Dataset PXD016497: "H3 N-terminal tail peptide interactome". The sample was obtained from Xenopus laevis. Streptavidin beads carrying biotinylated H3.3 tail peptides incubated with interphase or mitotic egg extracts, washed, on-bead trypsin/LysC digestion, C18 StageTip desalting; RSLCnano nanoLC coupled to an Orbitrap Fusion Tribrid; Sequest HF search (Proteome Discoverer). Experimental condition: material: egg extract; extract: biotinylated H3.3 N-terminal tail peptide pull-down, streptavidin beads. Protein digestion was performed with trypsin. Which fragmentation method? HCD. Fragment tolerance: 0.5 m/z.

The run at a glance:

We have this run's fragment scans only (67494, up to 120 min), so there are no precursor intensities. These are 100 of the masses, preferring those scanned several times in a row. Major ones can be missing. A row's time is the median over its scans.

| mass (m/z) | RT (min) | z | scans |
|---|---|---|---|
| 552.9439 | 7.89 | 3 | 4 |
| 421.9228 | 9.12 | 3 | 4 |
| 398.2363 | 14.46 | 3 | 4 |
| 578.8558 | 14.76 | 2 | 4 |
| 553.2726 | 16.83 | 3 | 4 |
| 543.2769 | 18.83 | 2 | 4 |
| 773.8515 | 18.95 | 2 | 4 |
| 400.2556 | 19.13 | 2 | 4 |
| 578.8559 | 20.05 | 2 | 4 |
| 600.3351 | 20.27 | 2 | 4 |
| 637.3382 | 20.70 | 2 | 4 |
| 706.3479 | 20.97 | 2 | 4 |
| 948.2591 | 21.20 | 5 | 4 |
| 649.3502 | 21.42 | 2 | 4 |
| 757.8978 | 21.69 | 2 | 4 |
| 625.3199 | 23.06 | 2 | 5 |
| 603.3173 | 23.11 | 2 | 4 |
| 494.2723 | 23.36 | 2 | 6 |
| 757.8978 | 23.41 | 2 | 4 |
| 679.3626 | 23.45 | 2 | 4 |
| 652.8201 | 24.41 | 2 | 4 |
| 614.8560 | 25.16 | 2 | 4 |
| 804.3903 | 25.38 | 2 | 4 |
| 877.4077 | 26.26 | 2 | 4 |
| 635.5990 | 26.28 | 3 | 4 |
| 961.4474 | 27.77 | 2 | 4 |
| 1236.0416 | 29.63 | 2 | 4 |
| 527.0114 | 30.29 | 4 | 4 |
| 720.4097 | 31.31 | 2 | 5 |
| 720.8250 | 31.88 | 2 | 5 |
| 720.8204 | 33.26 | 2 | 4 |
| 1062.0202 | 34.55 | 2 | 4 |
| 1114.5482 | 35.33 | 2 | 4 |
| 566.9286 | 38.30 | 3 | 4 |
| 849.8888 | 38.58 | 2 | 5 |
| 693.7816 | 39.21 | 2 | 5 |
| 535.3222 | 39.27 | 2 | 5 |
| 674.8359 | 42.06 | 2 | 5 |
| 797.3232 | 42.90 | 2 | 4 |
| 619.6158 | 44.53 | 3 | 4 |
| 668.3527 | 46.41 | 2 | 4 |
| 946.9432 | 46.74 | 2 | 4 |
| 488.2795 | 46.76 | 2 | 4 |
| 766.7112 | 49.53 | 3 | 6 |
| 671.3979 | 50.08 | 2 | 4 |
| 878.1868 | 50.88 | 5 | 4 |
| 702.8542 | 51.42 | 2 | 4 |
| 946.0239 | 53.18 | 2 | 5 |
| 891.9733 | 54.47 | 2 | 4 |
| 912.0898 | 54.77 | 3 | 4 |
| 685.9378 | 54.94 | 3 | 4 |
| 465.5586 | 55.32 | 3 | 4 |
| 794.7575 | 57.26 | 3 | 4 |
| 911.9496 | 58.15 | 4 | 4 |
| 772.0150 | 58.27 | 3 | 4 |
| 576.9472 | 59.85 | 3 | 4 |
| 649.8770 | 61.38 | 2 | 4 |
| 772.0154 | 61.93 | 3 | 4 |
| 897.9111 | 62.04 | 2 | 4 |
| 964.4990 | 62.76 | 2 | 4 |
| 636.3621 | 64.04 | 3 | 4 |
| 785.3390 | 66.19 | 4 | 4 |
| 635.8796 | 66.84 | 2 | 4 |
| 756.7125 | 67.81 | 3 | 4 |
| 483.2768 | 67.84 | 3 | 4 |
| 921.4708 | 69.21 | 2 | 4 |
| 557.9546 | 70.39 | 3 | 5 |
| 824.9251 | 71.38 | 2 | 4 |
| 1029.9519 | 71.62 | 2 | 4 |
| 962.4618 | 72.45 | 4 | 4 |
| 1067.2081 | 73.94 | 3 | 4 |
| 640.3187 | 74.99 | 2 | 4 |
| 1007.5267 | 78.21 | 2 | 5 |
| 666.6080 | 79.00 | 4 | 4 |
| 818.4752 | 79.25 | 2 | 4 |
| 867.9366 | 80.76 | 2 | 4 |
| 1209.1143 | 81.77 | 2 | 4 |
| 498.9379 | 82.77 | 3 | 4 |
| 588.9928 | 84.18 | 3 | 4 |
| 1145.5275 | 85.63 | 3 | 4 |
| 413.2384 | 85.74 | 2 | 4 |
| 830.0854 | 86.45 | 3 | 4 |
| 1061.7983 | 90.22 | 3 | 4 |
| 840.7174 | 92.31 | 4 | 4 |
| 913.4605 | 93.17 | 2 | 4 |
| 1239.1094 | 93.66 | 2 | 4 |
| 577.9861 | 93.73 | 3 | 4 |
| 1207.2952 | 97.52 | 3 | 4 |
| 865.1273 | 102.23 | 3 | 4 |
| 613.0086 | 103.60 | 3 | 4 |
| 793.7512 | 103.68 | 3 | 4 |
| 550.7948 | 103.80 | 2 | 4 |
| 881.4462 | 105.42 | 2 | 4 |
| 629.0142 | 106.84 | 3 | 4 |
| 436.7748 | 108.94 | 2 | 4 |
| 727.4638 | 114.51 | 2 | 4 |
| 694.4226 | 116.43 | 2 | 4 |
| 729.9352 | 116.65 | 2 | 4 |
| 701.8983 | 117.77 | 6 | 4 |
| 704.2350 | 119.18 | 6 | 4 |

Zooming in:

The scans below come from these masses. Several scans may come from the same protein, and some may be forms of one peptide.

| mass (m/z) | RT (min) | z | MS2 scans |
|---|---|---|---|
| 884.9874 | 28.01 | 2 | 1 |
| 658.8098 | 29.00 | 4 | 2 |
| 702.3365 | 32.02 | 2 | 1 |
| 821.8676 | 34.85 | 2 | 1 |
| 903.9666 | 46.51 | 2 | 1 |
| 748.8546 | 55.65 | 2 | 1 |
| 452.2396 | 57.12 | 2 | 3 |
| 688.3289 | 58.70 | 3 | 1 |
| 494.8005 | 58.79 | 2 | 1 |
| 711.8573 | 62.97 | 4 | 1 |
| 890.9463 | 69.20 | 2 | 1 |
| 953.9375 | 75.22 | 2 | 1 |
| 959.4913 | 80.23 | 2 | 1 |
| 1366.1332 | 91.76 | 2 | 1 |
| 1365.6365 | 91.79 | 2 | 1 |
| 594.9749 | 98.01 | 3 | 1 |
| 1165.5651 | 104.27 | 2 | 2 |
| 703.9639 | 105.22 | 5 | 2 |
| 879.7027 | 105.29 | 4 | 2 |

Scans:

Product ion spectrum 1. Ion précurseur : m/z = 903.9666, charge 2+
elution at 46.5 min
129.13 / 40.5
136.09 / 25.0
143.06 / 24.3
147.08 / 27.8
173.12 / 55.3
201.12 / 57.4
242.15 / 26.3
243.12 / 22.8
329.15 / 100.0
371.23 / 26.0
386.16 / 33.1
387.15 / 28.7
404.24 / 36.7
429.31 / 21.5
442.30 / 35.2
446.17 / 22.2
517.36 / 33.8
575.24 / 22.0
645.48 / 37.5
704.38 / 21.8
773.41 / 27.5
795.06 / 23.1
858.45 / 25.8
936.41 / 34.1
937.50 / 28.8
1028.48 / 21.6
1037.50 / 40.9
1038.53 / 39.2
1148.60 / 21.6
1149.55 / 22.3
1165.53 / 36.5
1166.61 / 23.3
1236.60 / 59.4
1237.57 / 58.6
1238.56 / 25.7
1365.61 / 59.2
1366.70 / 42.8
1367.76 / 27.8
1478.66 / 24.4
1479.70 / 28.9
Fragment matches:
* 329.15 = b3
* 1236.60 = y10
* 1365.61 = y11
* 201.12 = b2
* 173.12 = a2
* 1366.70 = y11 isotope
* 1037.50 = y8
* 129.13 = y1-H2O
* 645.48 = y5
* 404.24 = y3
* 1165.53 = y9
* 442.30 = b4
* 936.41 = y7
* 517.36 = y4
* 386.16 = y3-H2O
* 147.08 = y1
* 773.41 = y6
* 136.09 = Imm-Y
* 1478.66 = y12
* 1166.61 = y9 isotope
* 795.06 = y13-H2O++
* 1148.60 = y9-NH3
Ranked matches: {"SLQLEAQTYQQIQEK": "99%"}

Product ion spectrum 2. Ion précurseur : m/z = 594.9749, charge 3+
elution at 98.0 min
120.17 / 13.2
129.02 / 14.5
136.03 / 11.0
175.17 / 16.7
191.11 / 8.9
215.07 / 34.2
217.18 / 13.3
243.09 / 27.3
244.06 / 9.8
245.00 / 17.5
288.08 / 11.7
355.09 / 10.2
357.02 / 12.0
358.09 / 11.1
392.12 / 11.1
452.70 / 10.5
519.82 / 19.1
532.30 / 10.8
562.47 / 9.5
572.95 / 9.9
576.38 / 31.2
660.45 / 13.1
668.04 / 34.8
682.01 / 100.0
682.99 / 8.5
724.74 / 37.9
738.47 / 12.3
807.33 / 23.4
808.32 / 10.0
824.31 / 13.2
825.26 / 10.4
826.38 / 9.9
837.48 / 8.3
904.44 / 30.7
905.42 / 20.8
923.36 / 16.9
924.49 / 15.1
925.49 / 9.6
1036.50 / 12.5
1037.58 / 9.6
Fragment matches:
* 215.07 = a2
* 243.09 = b2
* 807.33 = y6-NH3
* 923.36 = y7
* 175.17 = y1
* 120.17 = Imm-F
* 824.31 = y6
* 1036.50 = y8
* 808.32 = y6-NH3 isotope
* 1037.58 = y8 isotope
Ranked matches: {"IEIDEFLVNFMEKR": "90%"}

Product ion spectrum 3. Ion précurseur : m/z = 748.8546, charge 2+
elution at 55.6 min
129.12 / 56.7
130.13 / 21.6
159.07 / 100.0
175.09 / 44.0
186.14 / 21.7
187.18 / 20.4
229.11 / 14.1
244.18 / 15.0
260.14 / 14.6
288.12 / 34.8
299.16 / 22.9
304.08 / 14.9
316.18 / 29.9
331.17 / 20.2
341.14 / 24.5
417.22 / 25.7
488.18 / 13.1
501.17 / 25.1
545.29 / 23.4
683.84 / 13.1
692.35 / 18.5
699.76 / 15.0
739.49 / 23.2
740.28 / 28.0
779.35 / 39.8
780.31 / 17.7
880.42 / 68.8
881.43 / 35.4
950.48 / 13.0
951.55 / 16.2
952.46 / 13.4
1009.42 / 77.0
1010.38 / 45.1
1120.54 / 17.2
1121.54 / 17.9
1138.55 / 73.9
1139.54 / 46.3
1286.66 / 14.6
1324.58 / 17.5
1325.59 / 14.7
Fragment matches:
* 159.07 = Imm-W
* 1009.42 = y8
* 1138.55 = y9
* 880.42 = y7
* 1139.54 = y9 isotope
* 1010.38 = y8 isotope
* 175.09 = y1
* 779.35 = y6
* 881.43 = y7 isotope
* 417.22 = y3
* 341.14 = b3-H2O
* 545.29 = y4
* 331.17 = a3
* 692.35 = y5
* 1121.54 = y9-NH3
* 780.31 = y6 isotope
* 1324.58 = y10
* 1120.54 = y9-H2O
* 304.08 = y2
* 1325.59 = y10 isotope
* 488.18 = b4
Ranked matches: {"ATWEETSFQLER": "99%"}

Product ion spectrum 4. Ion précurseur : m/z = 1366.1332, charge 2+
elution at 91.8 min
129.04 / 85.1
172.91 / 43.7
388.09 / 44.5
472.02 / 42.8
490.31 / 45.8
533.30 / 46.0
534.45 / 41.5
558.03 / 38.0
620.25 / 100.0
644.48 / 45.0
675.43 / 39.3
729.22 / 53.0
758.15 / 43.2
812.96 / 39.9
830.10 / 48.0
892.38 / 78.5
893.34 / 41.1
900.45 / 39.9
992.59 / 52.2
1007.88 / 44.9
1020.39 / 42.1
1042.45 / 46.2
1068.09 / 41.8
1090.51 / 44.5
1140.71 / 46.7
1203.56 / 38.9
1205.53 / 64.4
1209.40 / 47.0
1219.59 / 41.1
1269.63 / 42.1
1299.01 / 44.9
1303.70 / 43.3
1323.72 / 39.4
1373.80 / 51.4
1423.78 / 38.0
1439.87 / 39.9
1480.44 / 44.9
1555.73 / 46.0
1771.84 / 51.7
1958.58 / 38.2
Fragment matches:
* 620.25 = y6
* 129.04 = y1-H2O
* 992.59 = y10
* 533.30 = y5
* 490.31 = b5
* 1439.87 = y14
* 675.43 = b7
Ranked matches: {"IGDTCNAVWSEDGNIYSATISSIDAK via the M+1 peak": "55%"}

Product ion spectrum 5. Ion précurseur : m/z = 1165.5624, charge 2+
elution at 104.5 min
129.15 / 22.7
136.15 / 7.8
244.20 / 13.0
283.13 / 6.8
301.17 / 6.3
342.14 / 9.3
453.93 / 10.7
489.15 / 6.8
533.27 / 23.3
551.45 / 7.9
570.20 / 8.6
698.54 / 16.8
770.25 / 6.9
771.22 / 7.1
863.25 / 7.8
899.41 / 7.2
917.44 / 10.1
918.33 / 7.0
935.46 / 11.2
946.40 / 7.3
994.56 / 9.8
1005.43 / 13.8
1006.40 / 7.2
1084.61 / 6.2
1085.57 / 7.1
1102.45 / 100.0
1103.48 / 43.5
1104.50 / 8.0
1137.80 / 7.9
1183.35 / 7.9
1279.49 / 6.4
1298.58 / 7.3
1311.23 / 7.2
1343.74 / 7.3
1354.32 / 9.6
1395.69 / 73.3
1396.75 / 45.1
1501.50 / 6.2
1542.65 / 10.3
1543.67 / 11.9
Fragment matches:
* 1102.45 = y10
* 1395.69 = y13
* 1396.75 = y13 isotope
* 1103.48 = y10 isotope
* 533.27 = y5
* 698.54 = y13++
* 1005.43 = y9
* 1543.67 = y14 isotope
* 935.46 = b8
* 1542.65 = y14
* 917.44 = b8-H2O
* 1298.58 = y12
* 1006.40 = y9 isotope
* 1085.57 = y10-NH3
* 771.22 = b7-NH3
* 770.25 = b7-H2O
* 489.15 = b4
* 1084.61 = y10-H2O
Ranked matches: {"SSQWNGQFPPVPPPFMPGFGR": "90%"}

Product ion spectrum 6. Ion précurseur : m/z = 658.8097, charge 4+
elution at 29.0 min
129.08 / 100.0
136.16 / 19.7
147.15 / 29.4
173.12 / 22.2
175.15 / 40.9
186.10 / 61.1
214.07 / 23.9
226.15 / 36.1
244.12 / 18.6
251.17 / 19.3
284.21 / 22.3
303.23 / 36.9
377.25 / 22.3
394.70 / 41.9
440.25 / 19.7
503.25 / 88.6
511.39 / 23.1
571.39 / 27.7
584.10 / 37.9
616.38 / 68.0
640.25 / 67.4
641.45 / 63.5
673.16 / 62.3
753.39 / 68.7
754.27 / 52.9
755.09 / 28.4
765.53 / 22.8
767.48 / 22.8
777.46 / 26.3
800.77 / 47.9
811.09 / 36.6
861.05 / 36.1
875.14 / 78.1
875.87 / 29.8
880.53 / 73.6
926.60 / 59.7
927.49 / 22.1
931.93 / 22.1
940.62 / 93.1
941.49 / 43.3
Fragment matches:
* 940.62 = b16++
* 503.25 = y4
* 875.14 = b15++
* 753.39 = y6
* 616.38 = y5
* 673.16 = b17+++
* 175.15 = y1
* 303.23 = y2
* 811.09 = b14++
* 571.39 = b5
* 777.46 = b20+++
* 377.25 = y6++
* 136.16 = Imm-Y
Ranked matches: {"VERADSYDRGDLENQMHIAEQR": "90%"}

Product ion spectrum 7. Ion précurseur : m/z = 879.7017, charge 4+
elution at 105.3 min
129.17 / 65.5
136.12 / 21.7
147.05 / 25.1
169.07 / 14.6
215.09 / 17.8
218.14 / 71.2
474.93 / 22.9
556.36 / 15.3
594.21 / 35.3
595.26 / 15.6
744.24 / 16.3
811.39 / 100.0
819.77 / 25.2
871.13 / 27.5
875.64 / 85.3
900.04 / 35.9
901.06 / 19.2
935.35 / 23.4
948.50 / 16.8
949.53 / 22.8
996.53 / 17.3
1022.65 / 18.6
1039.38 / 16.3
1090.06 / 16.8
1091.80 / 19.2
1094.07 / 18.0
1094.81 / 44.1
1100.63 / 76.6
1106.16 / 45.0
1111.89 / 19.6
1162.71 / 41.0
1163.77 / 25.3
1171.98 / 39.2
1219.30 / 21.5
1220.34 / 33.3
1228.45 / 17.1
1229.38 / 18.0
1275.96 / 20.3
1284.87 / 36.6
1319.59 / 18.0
Fragment matches:
* 811.39 = y7
* 1100.63 = b29+++
* 218.14 = y2
* 129.17 = y1-H2O
* 1106.16 = b20-H2O++
* 1162.71 = b21-H2O++
* 1171.98 = b21++
* 1284.87 = b23++
* 900.04 = b16++
* 147.05 = y1
* 474.93 = y8++
* 136.12 = Imm-Y
* 1219.30 = b22-H2O++
* 1275.96 = b23-H2O++
* 215.09 = a2
* 996.53 = b9-H2O
* 1228.45 = b22++
* 948.50 = y8
Ranked matches: {"ELKDDLKGDLSGNFEHIMVSLILHPAYFDAK": "90%"}

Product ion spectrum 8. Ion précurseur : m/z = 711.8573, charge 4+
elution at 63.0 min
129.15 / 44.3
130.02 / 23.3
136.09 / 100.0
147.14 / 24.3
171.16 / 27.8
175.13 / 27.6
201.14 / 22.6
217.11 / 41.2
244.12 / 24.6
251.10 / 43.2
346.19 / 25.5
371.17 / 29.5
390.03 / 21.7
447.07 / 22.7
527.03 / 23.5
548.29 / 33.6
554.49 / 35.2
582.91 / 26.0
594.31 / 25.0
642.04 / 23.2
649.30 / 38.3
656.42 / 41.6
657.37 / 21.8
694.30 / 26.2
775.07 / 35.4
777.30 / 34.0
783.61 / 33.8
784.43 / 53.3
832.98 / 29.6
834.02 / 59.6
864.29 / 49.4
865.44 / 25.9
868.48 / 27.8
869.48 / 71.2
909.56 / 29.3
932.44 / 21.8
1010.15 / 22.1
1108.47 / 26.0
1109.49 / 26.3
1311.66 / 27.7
Fragment matches:
* 864.29 = y10
* 251.10 = b2
* 656.42 = b11++
* 649.30 = y7
* 775.07 = b14-H2O++
* 777.30 = y9
* 783.61 = b14++
* 548.29 = y6
* 1311.66 = b11
* 175.13 = y1
* 582.91 = b10++
* 1108.47 = y12
* 865.44 = y10 isotope
* 346.19 = b3-H2O
* 594.31 = b5-H2O
* 447.07 = y5
Ranked matches: {"HLIFTAETHNFPTGVAPFSGATTGTGGR": "90%"}

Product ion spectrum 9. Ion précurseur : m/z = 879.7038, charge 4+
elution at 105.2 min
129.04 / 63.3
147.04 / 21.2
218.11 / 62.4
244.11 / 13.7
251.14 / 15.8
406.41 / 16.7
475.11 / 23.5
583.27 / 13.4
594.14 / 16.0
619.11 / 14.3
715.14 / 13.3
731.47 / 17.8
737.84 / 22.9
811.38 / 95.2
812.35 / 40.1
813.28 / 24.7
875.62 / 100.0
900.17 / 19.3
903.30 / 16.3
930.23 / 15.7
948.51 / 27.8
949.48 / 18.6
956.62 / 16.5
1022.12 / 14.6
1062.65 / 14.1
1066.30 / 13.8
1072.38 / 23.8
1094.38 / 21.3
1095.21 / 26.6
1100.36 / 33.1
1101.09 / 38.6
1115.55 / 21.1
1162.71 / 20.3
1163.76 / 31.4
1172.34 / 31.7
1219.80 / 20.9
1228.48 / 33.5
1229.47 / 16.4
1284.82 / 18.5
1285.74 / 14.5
Same precursor as scan 7 and at about the same time. Recurring here: that scan's b16++, b22++, b23++, b29+++, y1, y2, y7 and y8.
Fragment matches:
* 875.62 = precursor-H2O++++
* 811.38 = y7
* 129.04 = y1-H2O
* 218.11 = y2
* 812.35 = y7 isotope
* 1228.48 = b22++
* 1100.36 = b29+++
* 948.51 = y8
* 737.84 = y13++ or b20-H2O+++
* 147.04 = y1
* 1162.71 = b21-H2O++
* 900.17 = b16++
* 949.48 = y8 isotope
* 1284.82 = b23++
* 406.41 = y7++
* 956.62 = b17++
* 1022.12 = b18++
* 619.11 = y16+++
* 1062.65 = b19-H2O++
* 1066.30 = y18++
* 244.11 = b4++
* 583.27 = b5-H2O
Ranked matches: {"ELKDDLKGDLSGNFEHIMVSLILHPAYFDAK": "90%"}

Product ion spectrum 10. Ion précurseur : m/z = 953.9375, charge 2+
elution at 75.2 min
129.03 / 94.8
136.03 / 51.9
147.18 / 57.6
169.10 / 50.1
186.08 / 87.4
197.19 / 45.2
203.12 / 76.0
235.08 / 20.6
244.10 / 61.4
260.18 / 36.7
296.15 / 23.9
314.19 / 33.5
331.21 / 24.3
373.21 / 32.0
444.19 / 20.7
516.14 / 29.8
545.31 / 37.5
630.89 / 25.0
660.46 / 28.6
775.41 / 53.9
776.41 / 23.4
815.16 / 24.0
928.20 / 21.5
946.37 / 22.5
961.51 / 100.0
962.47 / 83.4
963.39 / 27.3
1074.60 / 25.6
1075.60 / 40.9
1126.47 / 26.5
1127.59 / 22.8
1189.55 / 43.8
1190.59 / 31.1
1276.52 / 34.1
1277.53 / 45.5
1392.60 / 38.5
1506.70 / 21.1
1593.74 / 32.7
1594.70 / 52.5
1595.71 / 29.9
Fragment matches:
* 961.51 = y8
* 129.03 = b2
* 186.08 = b3
* 147.18 = y1
* 775.41 = y7
* 1189.55 = y10
* 545.31 = y5
* 260.18 = y2
* 1276.52 = y11
* 314.19 = b4
* 1593.74 = y14
* 373.21 = y3
* 1190.59 = y10 isotope
* 516.14 = b6
* 660.46 = y6
* 1074.60 = y9
* 815.16 = b9-H2O
* 296.15 = b4-H2O
* 776.41 = y7 isotope
* 946.37 = b10
* 928.20 = b10-H2O
* 1506.70 = y13
* 444.19 = y4
Ranked matches: {"GAGQSDDSDIWDDTALIK": "99%"}

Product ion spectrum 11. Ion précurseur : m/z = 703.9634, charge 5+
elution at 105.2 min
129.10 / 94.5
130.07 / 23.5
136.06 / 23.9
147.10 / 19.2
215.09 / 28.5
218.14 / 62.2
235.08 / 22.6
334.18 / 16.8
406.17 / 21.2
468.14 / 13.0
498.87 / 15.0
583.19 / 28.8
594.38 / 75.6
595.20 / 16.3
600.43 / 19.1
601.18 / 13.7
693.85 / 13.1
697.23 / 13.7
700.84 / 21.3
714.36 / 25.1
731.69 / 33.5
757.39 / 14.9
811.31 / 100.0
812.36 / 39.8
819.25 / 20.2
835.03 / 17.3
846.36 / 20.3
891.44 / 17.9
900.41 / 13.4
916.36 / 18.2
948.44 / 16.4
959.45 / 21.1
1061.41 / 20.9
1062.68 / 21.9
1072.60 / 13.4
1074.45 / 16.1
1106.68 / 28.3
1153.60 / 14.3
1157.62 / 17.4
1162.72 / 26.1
The same neutral mass as scan 7, at another charge and at about the same time. Shared peaks include scan 7's b16++, y1, y2, y7 and y8.
Fragment matches:
* 811.31 = y7
* 129.10 = y1-H2O
* 218.14 = y2
* 812.36 = y7 isotope
* 583.19 = b5-H2O
* 215.09 = a2
* 1162.72 = b21-H2O++
* 714.36 = y6 or b6
* 136.06 = Imm-Y
* 1062.68 = b19-H2O++
* 406.17 = y7++
* 1061.41 = y9
* 819.25 = b22+++
* 147.10 = y1
* 600.43 = b16+++
* 1157.62 = y10-NH3
* 835.03 = y22+++
* 948.44 = y8
* 601.18 = b5
* 697.23 = b6-NH3 or y6-NH3
* 900.41 = b16++
* 468.14 = b4-H2O
Ranked matches: {"ELKDDLKGDLSGNFEHIMVSLILHPAYFDAK": "90%"}

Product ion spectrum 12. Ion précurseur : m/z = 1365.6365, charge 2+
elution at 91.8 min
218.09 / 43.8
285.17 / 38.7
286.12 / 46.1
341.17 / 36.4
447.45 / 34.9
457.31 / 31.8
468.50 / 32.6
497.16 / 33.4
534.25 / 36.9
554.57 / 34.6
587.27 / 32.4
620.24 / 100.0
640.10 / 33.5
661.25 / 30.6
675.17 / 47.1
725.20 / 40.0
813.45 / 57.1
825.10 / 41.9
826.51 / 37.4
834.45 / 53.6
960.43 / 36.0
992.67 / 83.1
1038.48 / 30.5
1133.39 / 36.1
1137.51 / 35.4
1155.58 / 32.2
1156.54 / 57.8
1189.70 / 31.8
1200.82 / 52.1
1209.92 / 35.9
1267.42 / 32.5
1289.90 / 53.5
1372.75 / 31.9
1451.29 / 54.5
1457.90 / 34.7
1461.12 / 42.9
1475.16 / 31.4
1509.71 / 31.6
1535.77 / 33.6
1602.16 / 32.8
Fragment matches:
* 620.24 = y6
* 992.67 = y10
* 834.45 = y8
* 675.17 = b7
* 286.12 = b3
* 218.09 = y2
* 960.43 = b9
* 1155.58 = y11
Ranked matches: {"IGDTCNAVWSEDGNIYSATISSIDAK": "90%"}

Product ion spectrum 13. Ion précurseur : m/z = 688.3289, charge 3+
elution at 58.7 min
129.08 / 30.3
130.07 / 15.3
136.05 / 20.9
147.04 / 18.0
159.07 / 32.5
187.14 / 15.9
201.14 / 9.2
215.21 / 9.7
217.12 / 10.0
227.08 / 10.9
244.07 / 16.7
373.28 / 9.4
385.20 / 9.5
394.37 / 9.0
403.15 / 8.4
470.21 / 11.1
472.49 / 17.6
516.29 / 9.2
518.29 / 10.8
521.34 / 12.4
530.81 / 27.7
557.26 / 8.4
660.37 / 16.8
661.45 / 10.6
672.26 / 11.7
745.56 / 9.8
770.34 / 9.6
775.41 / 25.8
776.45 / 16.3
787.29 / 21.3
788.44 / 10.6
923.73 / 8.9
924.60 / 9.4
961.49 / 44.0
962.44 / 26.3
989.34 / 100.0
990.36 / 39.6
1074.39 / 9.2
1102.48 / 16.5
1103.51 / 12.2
Against scan 10, the neutral mass is about 156.10 Da heavier. Recurring here: scan 10's y1, y3, y6, y7 and y8. Moved by the same mass: scan 10's b4 to 470.21 (b5 here), b6 to 672.26 (b7 here), b10 to 1102.48 (b11 here).
Fragment matches:
* 989.34 = b10
* 961.49 = y8
* 990.36 = b10 isotope
* 159.07 = Imm-W
* 129.08 = a1 or y1-H2O
* 962.44 = y8 isotope
* 775.41 = y7
* 787.29 = b8
* 147.04 = y1
* 660.37 = y6
* 1102.48 = b11
* 776.45 = y7 isotope
* 187.14 = y3++
* 1103.51 = b11 isotope
* 672.26 = b7
* 470.21 = b5
* 788.44 = b8 isotope
* 770.34 = b8-NH3
* 373.28 = y3
* 394.37 = b8++
* 557.26 = b6
Ranked matches: {"RGAGQSDDSDIWDDTALIK": "99%"}

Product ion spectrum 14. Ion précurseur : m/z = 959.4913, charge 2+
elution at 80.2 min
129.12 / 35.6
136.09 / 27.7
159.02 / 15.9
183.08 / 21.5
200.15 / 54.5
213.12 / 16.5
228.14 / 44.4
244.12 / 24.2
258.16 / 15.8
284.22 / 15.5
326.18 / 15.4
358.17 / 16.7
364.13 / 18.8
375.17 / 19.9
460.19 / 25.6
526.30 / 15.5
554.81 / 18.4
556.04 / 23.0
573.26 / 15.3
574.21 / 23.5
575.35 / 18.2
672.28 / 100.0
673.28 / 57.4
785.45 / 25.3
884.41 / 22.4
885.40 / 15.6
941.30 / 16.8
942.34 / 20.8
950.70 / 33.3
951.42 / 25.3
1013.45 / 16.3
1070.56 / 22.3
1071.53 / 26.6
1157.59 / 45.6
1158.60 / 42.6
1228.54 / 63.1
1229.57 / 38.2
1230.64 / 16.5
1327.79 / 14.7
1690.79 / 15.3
Fragment matches:
* 672.28 = y6
* 1228.54 = y12
* 673.28 = y6 isotope
* 200.15 = a2
* 1157.59 = y11
* 228.14 = b2
* 1229.57 = y12 isotope
* 129.12 = y1-H2O
* 950.70 = precursor-H2O++
* 460.19 = y4
* 951.42 = precursor-NH3++
* 785.45 = y7
* 574.21 = b5-NH3
* 884.41 = y8
* 1070.56 = y10
* 375.17 = b3
* 358.17 = b3-NH3
* 1013.45 = y9
* 258.16 = y2-H2O
* 885.40 = y8 isotope
* 573.26 = b5-H2O
* 1690.79 = y16
* 1327.79 = y13
Ranked matches: {"QVFTDVASGEVLPDLAEK": "99%"}

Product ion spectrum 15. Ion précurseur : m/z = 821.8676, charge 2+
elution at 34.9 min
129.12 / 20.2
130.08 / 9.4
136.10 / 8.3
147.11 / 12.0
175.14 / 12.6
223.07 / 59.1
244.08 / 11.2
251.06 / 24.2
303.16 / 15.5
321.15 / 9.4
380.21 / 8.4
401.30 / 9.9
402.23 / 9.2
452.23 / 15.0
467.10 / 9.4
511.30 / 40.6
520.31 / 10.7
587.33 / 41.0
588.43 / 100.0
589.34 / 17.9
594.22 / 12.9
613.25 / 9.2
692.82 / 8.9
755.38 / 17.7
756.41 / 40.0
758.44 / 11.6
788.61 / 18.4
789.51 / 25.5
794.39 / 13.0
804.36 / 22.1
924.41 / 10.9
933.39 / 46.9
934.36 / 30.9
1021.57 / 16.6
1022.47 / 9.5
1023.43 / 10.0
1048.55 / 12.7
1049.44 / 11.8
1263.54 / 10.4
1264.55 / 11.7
Fragment matches:
* 223.07 = a2
* 933.39 = y9
* 934.36 = y9 isotope
* 251.06 = b2
* 129.12 = y1-H2O
* 303.16 = y3-H2O
* 452.23 = y4
* 594.22 = y6
* 1048.55 = y10
* 147.11 = y1
* 1049.44 = b9
* 1263.54 = y12
* 321.15 = y3
* 467.10 = b4
* 380.21 = b3
* 136.10 = Imm-Y
Ranked matches: {"SYESQDPEIAAMSSK": "99%"}

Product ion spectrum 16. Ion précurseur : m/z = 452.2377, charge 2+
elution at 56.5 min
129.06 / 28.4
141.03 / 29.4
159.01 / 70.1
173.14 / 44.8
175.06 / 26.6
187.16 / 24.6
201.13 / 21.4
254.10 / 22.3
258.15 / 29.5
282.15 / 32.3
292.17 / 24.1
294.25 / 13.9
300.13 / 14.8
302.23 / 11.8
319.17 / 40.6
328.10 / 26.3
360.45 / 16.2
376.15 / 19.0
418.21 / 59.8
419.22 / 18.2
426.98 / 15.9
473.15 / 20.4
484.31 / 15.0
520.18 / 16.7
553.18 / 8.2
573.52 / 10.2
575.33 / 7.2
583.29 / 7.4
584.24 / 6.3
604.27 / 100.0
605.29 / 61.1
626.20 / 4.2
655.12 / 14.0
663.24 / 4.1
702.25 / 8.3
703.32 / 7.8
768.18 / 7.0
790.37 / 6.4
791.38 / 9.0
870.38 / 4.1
Fragment matches:
* 604.27 = y5
* 159.01 = Imm-W
* 418.21 = y4
* 173.14 = a2
* 319.17 = y3
* 282.15 = b3-H2O
* 175.06 = y1
* 201.13 = b2
* 419.22 = y4 isotope
* 300.13 = b3
* 790.37 = y7
Ranked matches: {"[Acetyl]-ASVWVGSR": "99%"}

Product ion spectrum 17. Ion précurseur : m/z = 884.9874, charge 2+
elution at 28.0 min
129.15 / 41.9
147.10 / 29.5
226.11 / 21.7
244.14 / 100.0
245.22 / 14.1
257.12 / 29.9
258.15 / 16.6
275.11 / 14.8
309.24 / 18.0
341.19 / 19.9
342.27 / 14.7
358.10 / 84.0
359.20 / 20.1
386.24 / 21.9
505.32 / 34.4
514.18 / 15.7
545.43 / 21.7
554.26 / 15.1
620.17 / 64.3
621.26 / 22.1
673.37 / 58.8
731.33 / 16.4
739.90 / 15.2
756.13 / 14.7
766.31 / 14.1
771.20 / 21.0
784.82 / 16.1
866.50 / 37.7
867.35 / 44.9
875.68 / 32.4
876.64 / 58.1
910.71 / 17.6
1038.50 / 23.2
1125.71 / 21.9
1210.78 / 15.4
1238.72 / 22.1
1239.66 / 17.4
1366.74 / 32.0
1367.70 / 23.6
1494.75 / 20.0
Fragment matches:
* 358.10 = b3
* 620.17 = b11++
* 129.15 = y1-H2O
* 875.68 = precursor-H2O++
* 1366.74 = b12
* 257.12 = y2-H2O
* 147.10 = y1
* 1367.70 = b12 isotope
* 1038.50 = b9
* 1238.72 = b11
* 1125.71 = b10
* 386.24 = y3-NH3
* 359.20 = b3 isotope
* 1494.75 = b13
* 341.19 = b3-NH3
* 1239.66 = b11 isotope
* 731.33 = y6
* 514.18 = y4-NH3
* 275.11 = y2
Ranked matches: {"SNRPLQQLTSLQQQK": "99%"}

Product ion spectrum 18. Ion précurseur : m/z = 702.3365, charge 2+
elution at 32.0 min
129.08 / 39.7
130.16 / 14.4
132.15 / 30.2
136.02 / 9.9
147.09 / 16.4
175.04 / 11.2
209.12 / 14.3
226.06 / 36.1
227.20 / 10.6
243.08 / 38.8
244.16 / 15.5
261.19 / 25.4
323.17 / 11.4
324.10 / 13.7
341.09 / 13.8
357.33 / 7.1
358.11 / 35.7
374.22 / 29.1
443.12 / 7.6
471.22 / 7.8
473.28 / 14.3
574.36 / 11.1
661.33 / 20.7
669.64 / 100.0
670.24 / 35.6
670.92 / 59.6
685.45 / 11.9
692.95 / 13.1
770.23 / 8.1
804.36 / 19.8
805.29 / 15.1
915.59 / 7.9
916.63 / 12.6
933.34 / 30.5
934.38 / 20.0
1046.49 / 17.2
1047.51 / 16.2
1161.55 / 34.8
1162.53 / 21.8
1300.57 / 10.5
Fragment matches:
* 129.08 = y1-H2O
* 243.08 = b2
* 226.06 = b2-NH3
* 358.11 = b3
* 1161.55 = y10
* 933.34 = y8
* 374.22 = y3
* 261.19 = y2
* 1162.53 = y10 isotope
* 934.38 = y8 isotope
* 804.36 = y7
* 1046.49 = y9
* 147.09 = y1
* 473.28 = y4
* 341.09 = b3-NH3
* 574.36 = y5
* 915.59 = y8-H2O
* 471.22 = b4
* 443.12 = a4
* 357.33 = y3-NH3
Ranked matches: {"NQDLEDDTVLNK": "99%"}

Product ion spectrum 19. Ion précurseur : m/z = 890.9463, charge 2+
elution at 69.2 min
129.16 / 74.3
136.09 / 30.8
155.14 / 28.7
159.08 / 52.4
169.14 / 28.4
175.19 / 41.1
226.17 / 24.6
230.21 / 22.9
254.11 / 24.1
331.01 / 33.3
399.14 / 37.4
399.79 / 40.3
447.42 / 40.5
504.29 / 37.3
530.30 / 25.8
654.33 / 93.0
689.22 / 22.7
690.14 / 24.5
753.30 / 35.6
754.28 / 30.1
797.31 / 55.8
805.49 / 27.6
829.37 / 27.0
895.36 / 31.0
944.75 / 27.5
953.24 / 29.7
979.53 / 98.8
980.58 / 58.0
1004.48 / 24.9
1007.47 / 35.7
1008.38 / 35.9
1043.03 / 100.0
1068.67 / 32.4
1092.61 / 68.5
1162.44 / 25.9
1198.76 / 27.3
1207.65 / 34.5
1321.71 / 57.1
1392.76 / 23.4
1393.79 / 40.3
Fragment matches:
* 979.53 = y8
* 1092.61 = y9
* 980.58 = y8 isotope
* 1321.71 = y11
* 159.08 = Imm-W
* 175.19 = y1
* 1207.65 = y10
* 331.01 = b3
* 805.49 = y6
* 530.30 = y4
* 689.22 = b6
Ranked matches: {"SGWENDISSFKEIIR": "99%"}

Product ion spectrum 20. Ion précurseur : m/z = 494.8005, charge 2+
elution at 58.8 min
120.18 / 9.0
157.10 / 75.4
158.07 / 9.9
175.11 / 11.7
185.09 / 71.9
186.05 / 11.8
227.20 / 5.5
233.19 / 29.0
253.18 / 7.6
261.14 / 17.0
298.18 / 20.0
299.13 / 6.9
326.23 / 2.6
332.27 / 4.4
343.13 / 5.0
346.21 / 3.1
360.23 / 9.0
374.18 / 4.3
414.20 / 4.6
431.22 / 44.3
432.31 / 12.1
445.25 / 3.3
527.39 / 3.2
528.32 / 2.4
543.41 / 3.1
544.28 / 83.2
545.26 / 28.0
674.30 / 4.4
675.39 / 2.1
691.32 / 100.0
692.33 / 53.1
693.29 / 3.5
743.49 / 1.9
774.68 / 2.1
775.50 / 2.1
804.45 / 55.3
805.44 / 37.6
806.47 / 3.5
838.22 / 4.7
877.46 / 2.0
Fragment matches:
* 691.32 = y6
* 544.28 = y5
* 157.10 = a2 or y1-H2O
* 185.09 = b2
* 804.45 = y7
* 692.33 = y6 isotope
* 431.22 = y4
* 545.26 = y5 isotope
* 298.18 = b3
* 432.31 = y4 isotope
* 175.11 = y1
* 360.23 = y3
* 120.18 = Imm-F
* 343.13 = y3-NH3
* 414.20 = y4-NH3
* 674.30 = y6-NH3
* 445.25 = b4
* 527.39 = y5-NH3
* 346.21 = y6++
* 675.39 = y6-NH3 isotope
* 743.49 = b7
Ranked matches: {"ALLFLANAR": "99%"}

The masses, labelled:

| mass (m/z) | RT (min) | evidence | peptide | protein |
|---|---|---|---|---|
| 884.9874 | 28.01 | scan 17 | SNRPLQQLTSLQQQK | vps37a.L |
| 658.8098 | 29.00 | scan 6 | VERADSYDRGDLENQMHIAEQR | arih2.L |
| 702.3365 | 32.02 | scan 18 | NQDLEDDTVLNK | ttc27.L |
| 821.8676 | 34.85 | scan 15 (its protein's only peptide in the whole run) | SYESQDPEIAAMSSK | Protein C10 (Q6AX50) (rests on one peptide) |
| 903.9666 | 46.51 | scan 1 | SLQLEAQTYQQIQEK | arih2.L |
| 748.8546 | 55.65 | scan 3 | ATWEETSFQLER | pfas.S |
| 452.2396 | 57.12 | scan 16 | [Acetyl]-ASVWVGSR | anxa3.L |
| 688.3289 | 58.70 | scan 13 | RGAGQSDDSDIWDDTALIK | LOC398438 protein (Q7ZXB0) |
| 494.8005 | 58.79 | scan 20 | ALLFLANAR | anxa3.L |
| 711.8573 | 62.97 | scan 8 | HLIFTAETHNFPTGVAPFSGATTGTGGR | pfas.S |
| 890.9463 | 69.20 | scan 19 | SGWENDISSFKEIIR | ttc27.L |
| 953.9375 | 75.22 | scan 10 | GAGQSDDSDIWDDTALIK | LOC398438 protein (Q7ZXB0) |
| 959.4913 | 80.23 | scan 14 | QVFTDVASGEVLPDLAEK | ttc27.L |
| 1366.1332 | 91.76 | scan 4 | IGDTCNAVWSEDGNIYSATISSIDAK via the M+1 peak (uncertain) | LOC398438 protein (Q7ZXB0), if the peptide is right |
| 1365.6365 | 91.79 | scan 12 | IGDTCNAVWSEDGNIYSATISSIDAK | LOC398438 protein (Q7ZXB0) |
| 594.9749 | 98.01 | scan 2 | IEIDEFLVNFMEKR | vps37a.L |
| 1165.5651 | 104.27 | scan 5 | SSQWNGQFPPVPPPFMPGFGR | LOC398438 protein (Q7ZXB0) |
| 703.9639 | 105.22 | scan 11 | ELKDDLKGDLSGNFEHIMVSLILHPAYFDAK | anxa3.L |
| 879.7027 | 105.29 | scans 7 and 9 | ELKDDLKGDLSGNFEHIMVSLILHPAYFDAK | anxa3.L |

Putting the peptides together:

- Scans 1 and 6: 2 peptides of RBR-type E3 ubiquitin transferase (arih2.L, Q68F65). These scans cover residues 377-391 and 460-481 of its 492 residues.
- Scans 2 and 17: 2 peptides of Vacuolar protein Sorting 37 homolog A L homeolog isoform X1 (vps37a.L, A0A1L8HU43). These scans cover residues 10-24 and 340-353 of its 380 residues.
- Scans 3 and 8: 2 peptides of Phosphoribosylformylglycinamidine synthase (pfas.S, A0A974BW58). These scans cover residues 294-321 and 995-1006 of its 1323 residues.
- Scans 5, 10, 12 and 13: 4 peptides of LOC398438 protein (LOC398438, Q7ZXB0). These scans cover residues 22-40, 95-120 and 191-211 of its 290 residues. Scan 4 may belong here too.
- Scans 7, 9, 11, 16 and 20: 3 peptides of Annexin (anxa3.L, Q6GQ58). These scans cover residues 2-9, 67-97 and 155-163 of its 323 residues.
- Scans 14, 18 and 19: 3 peptides of Tetratricopeptide repeat protein 27 (ttc27.L, A0A1L8G7S0). These scans cover residues 311-322, 745-759 and 801-818 of its 840 residues.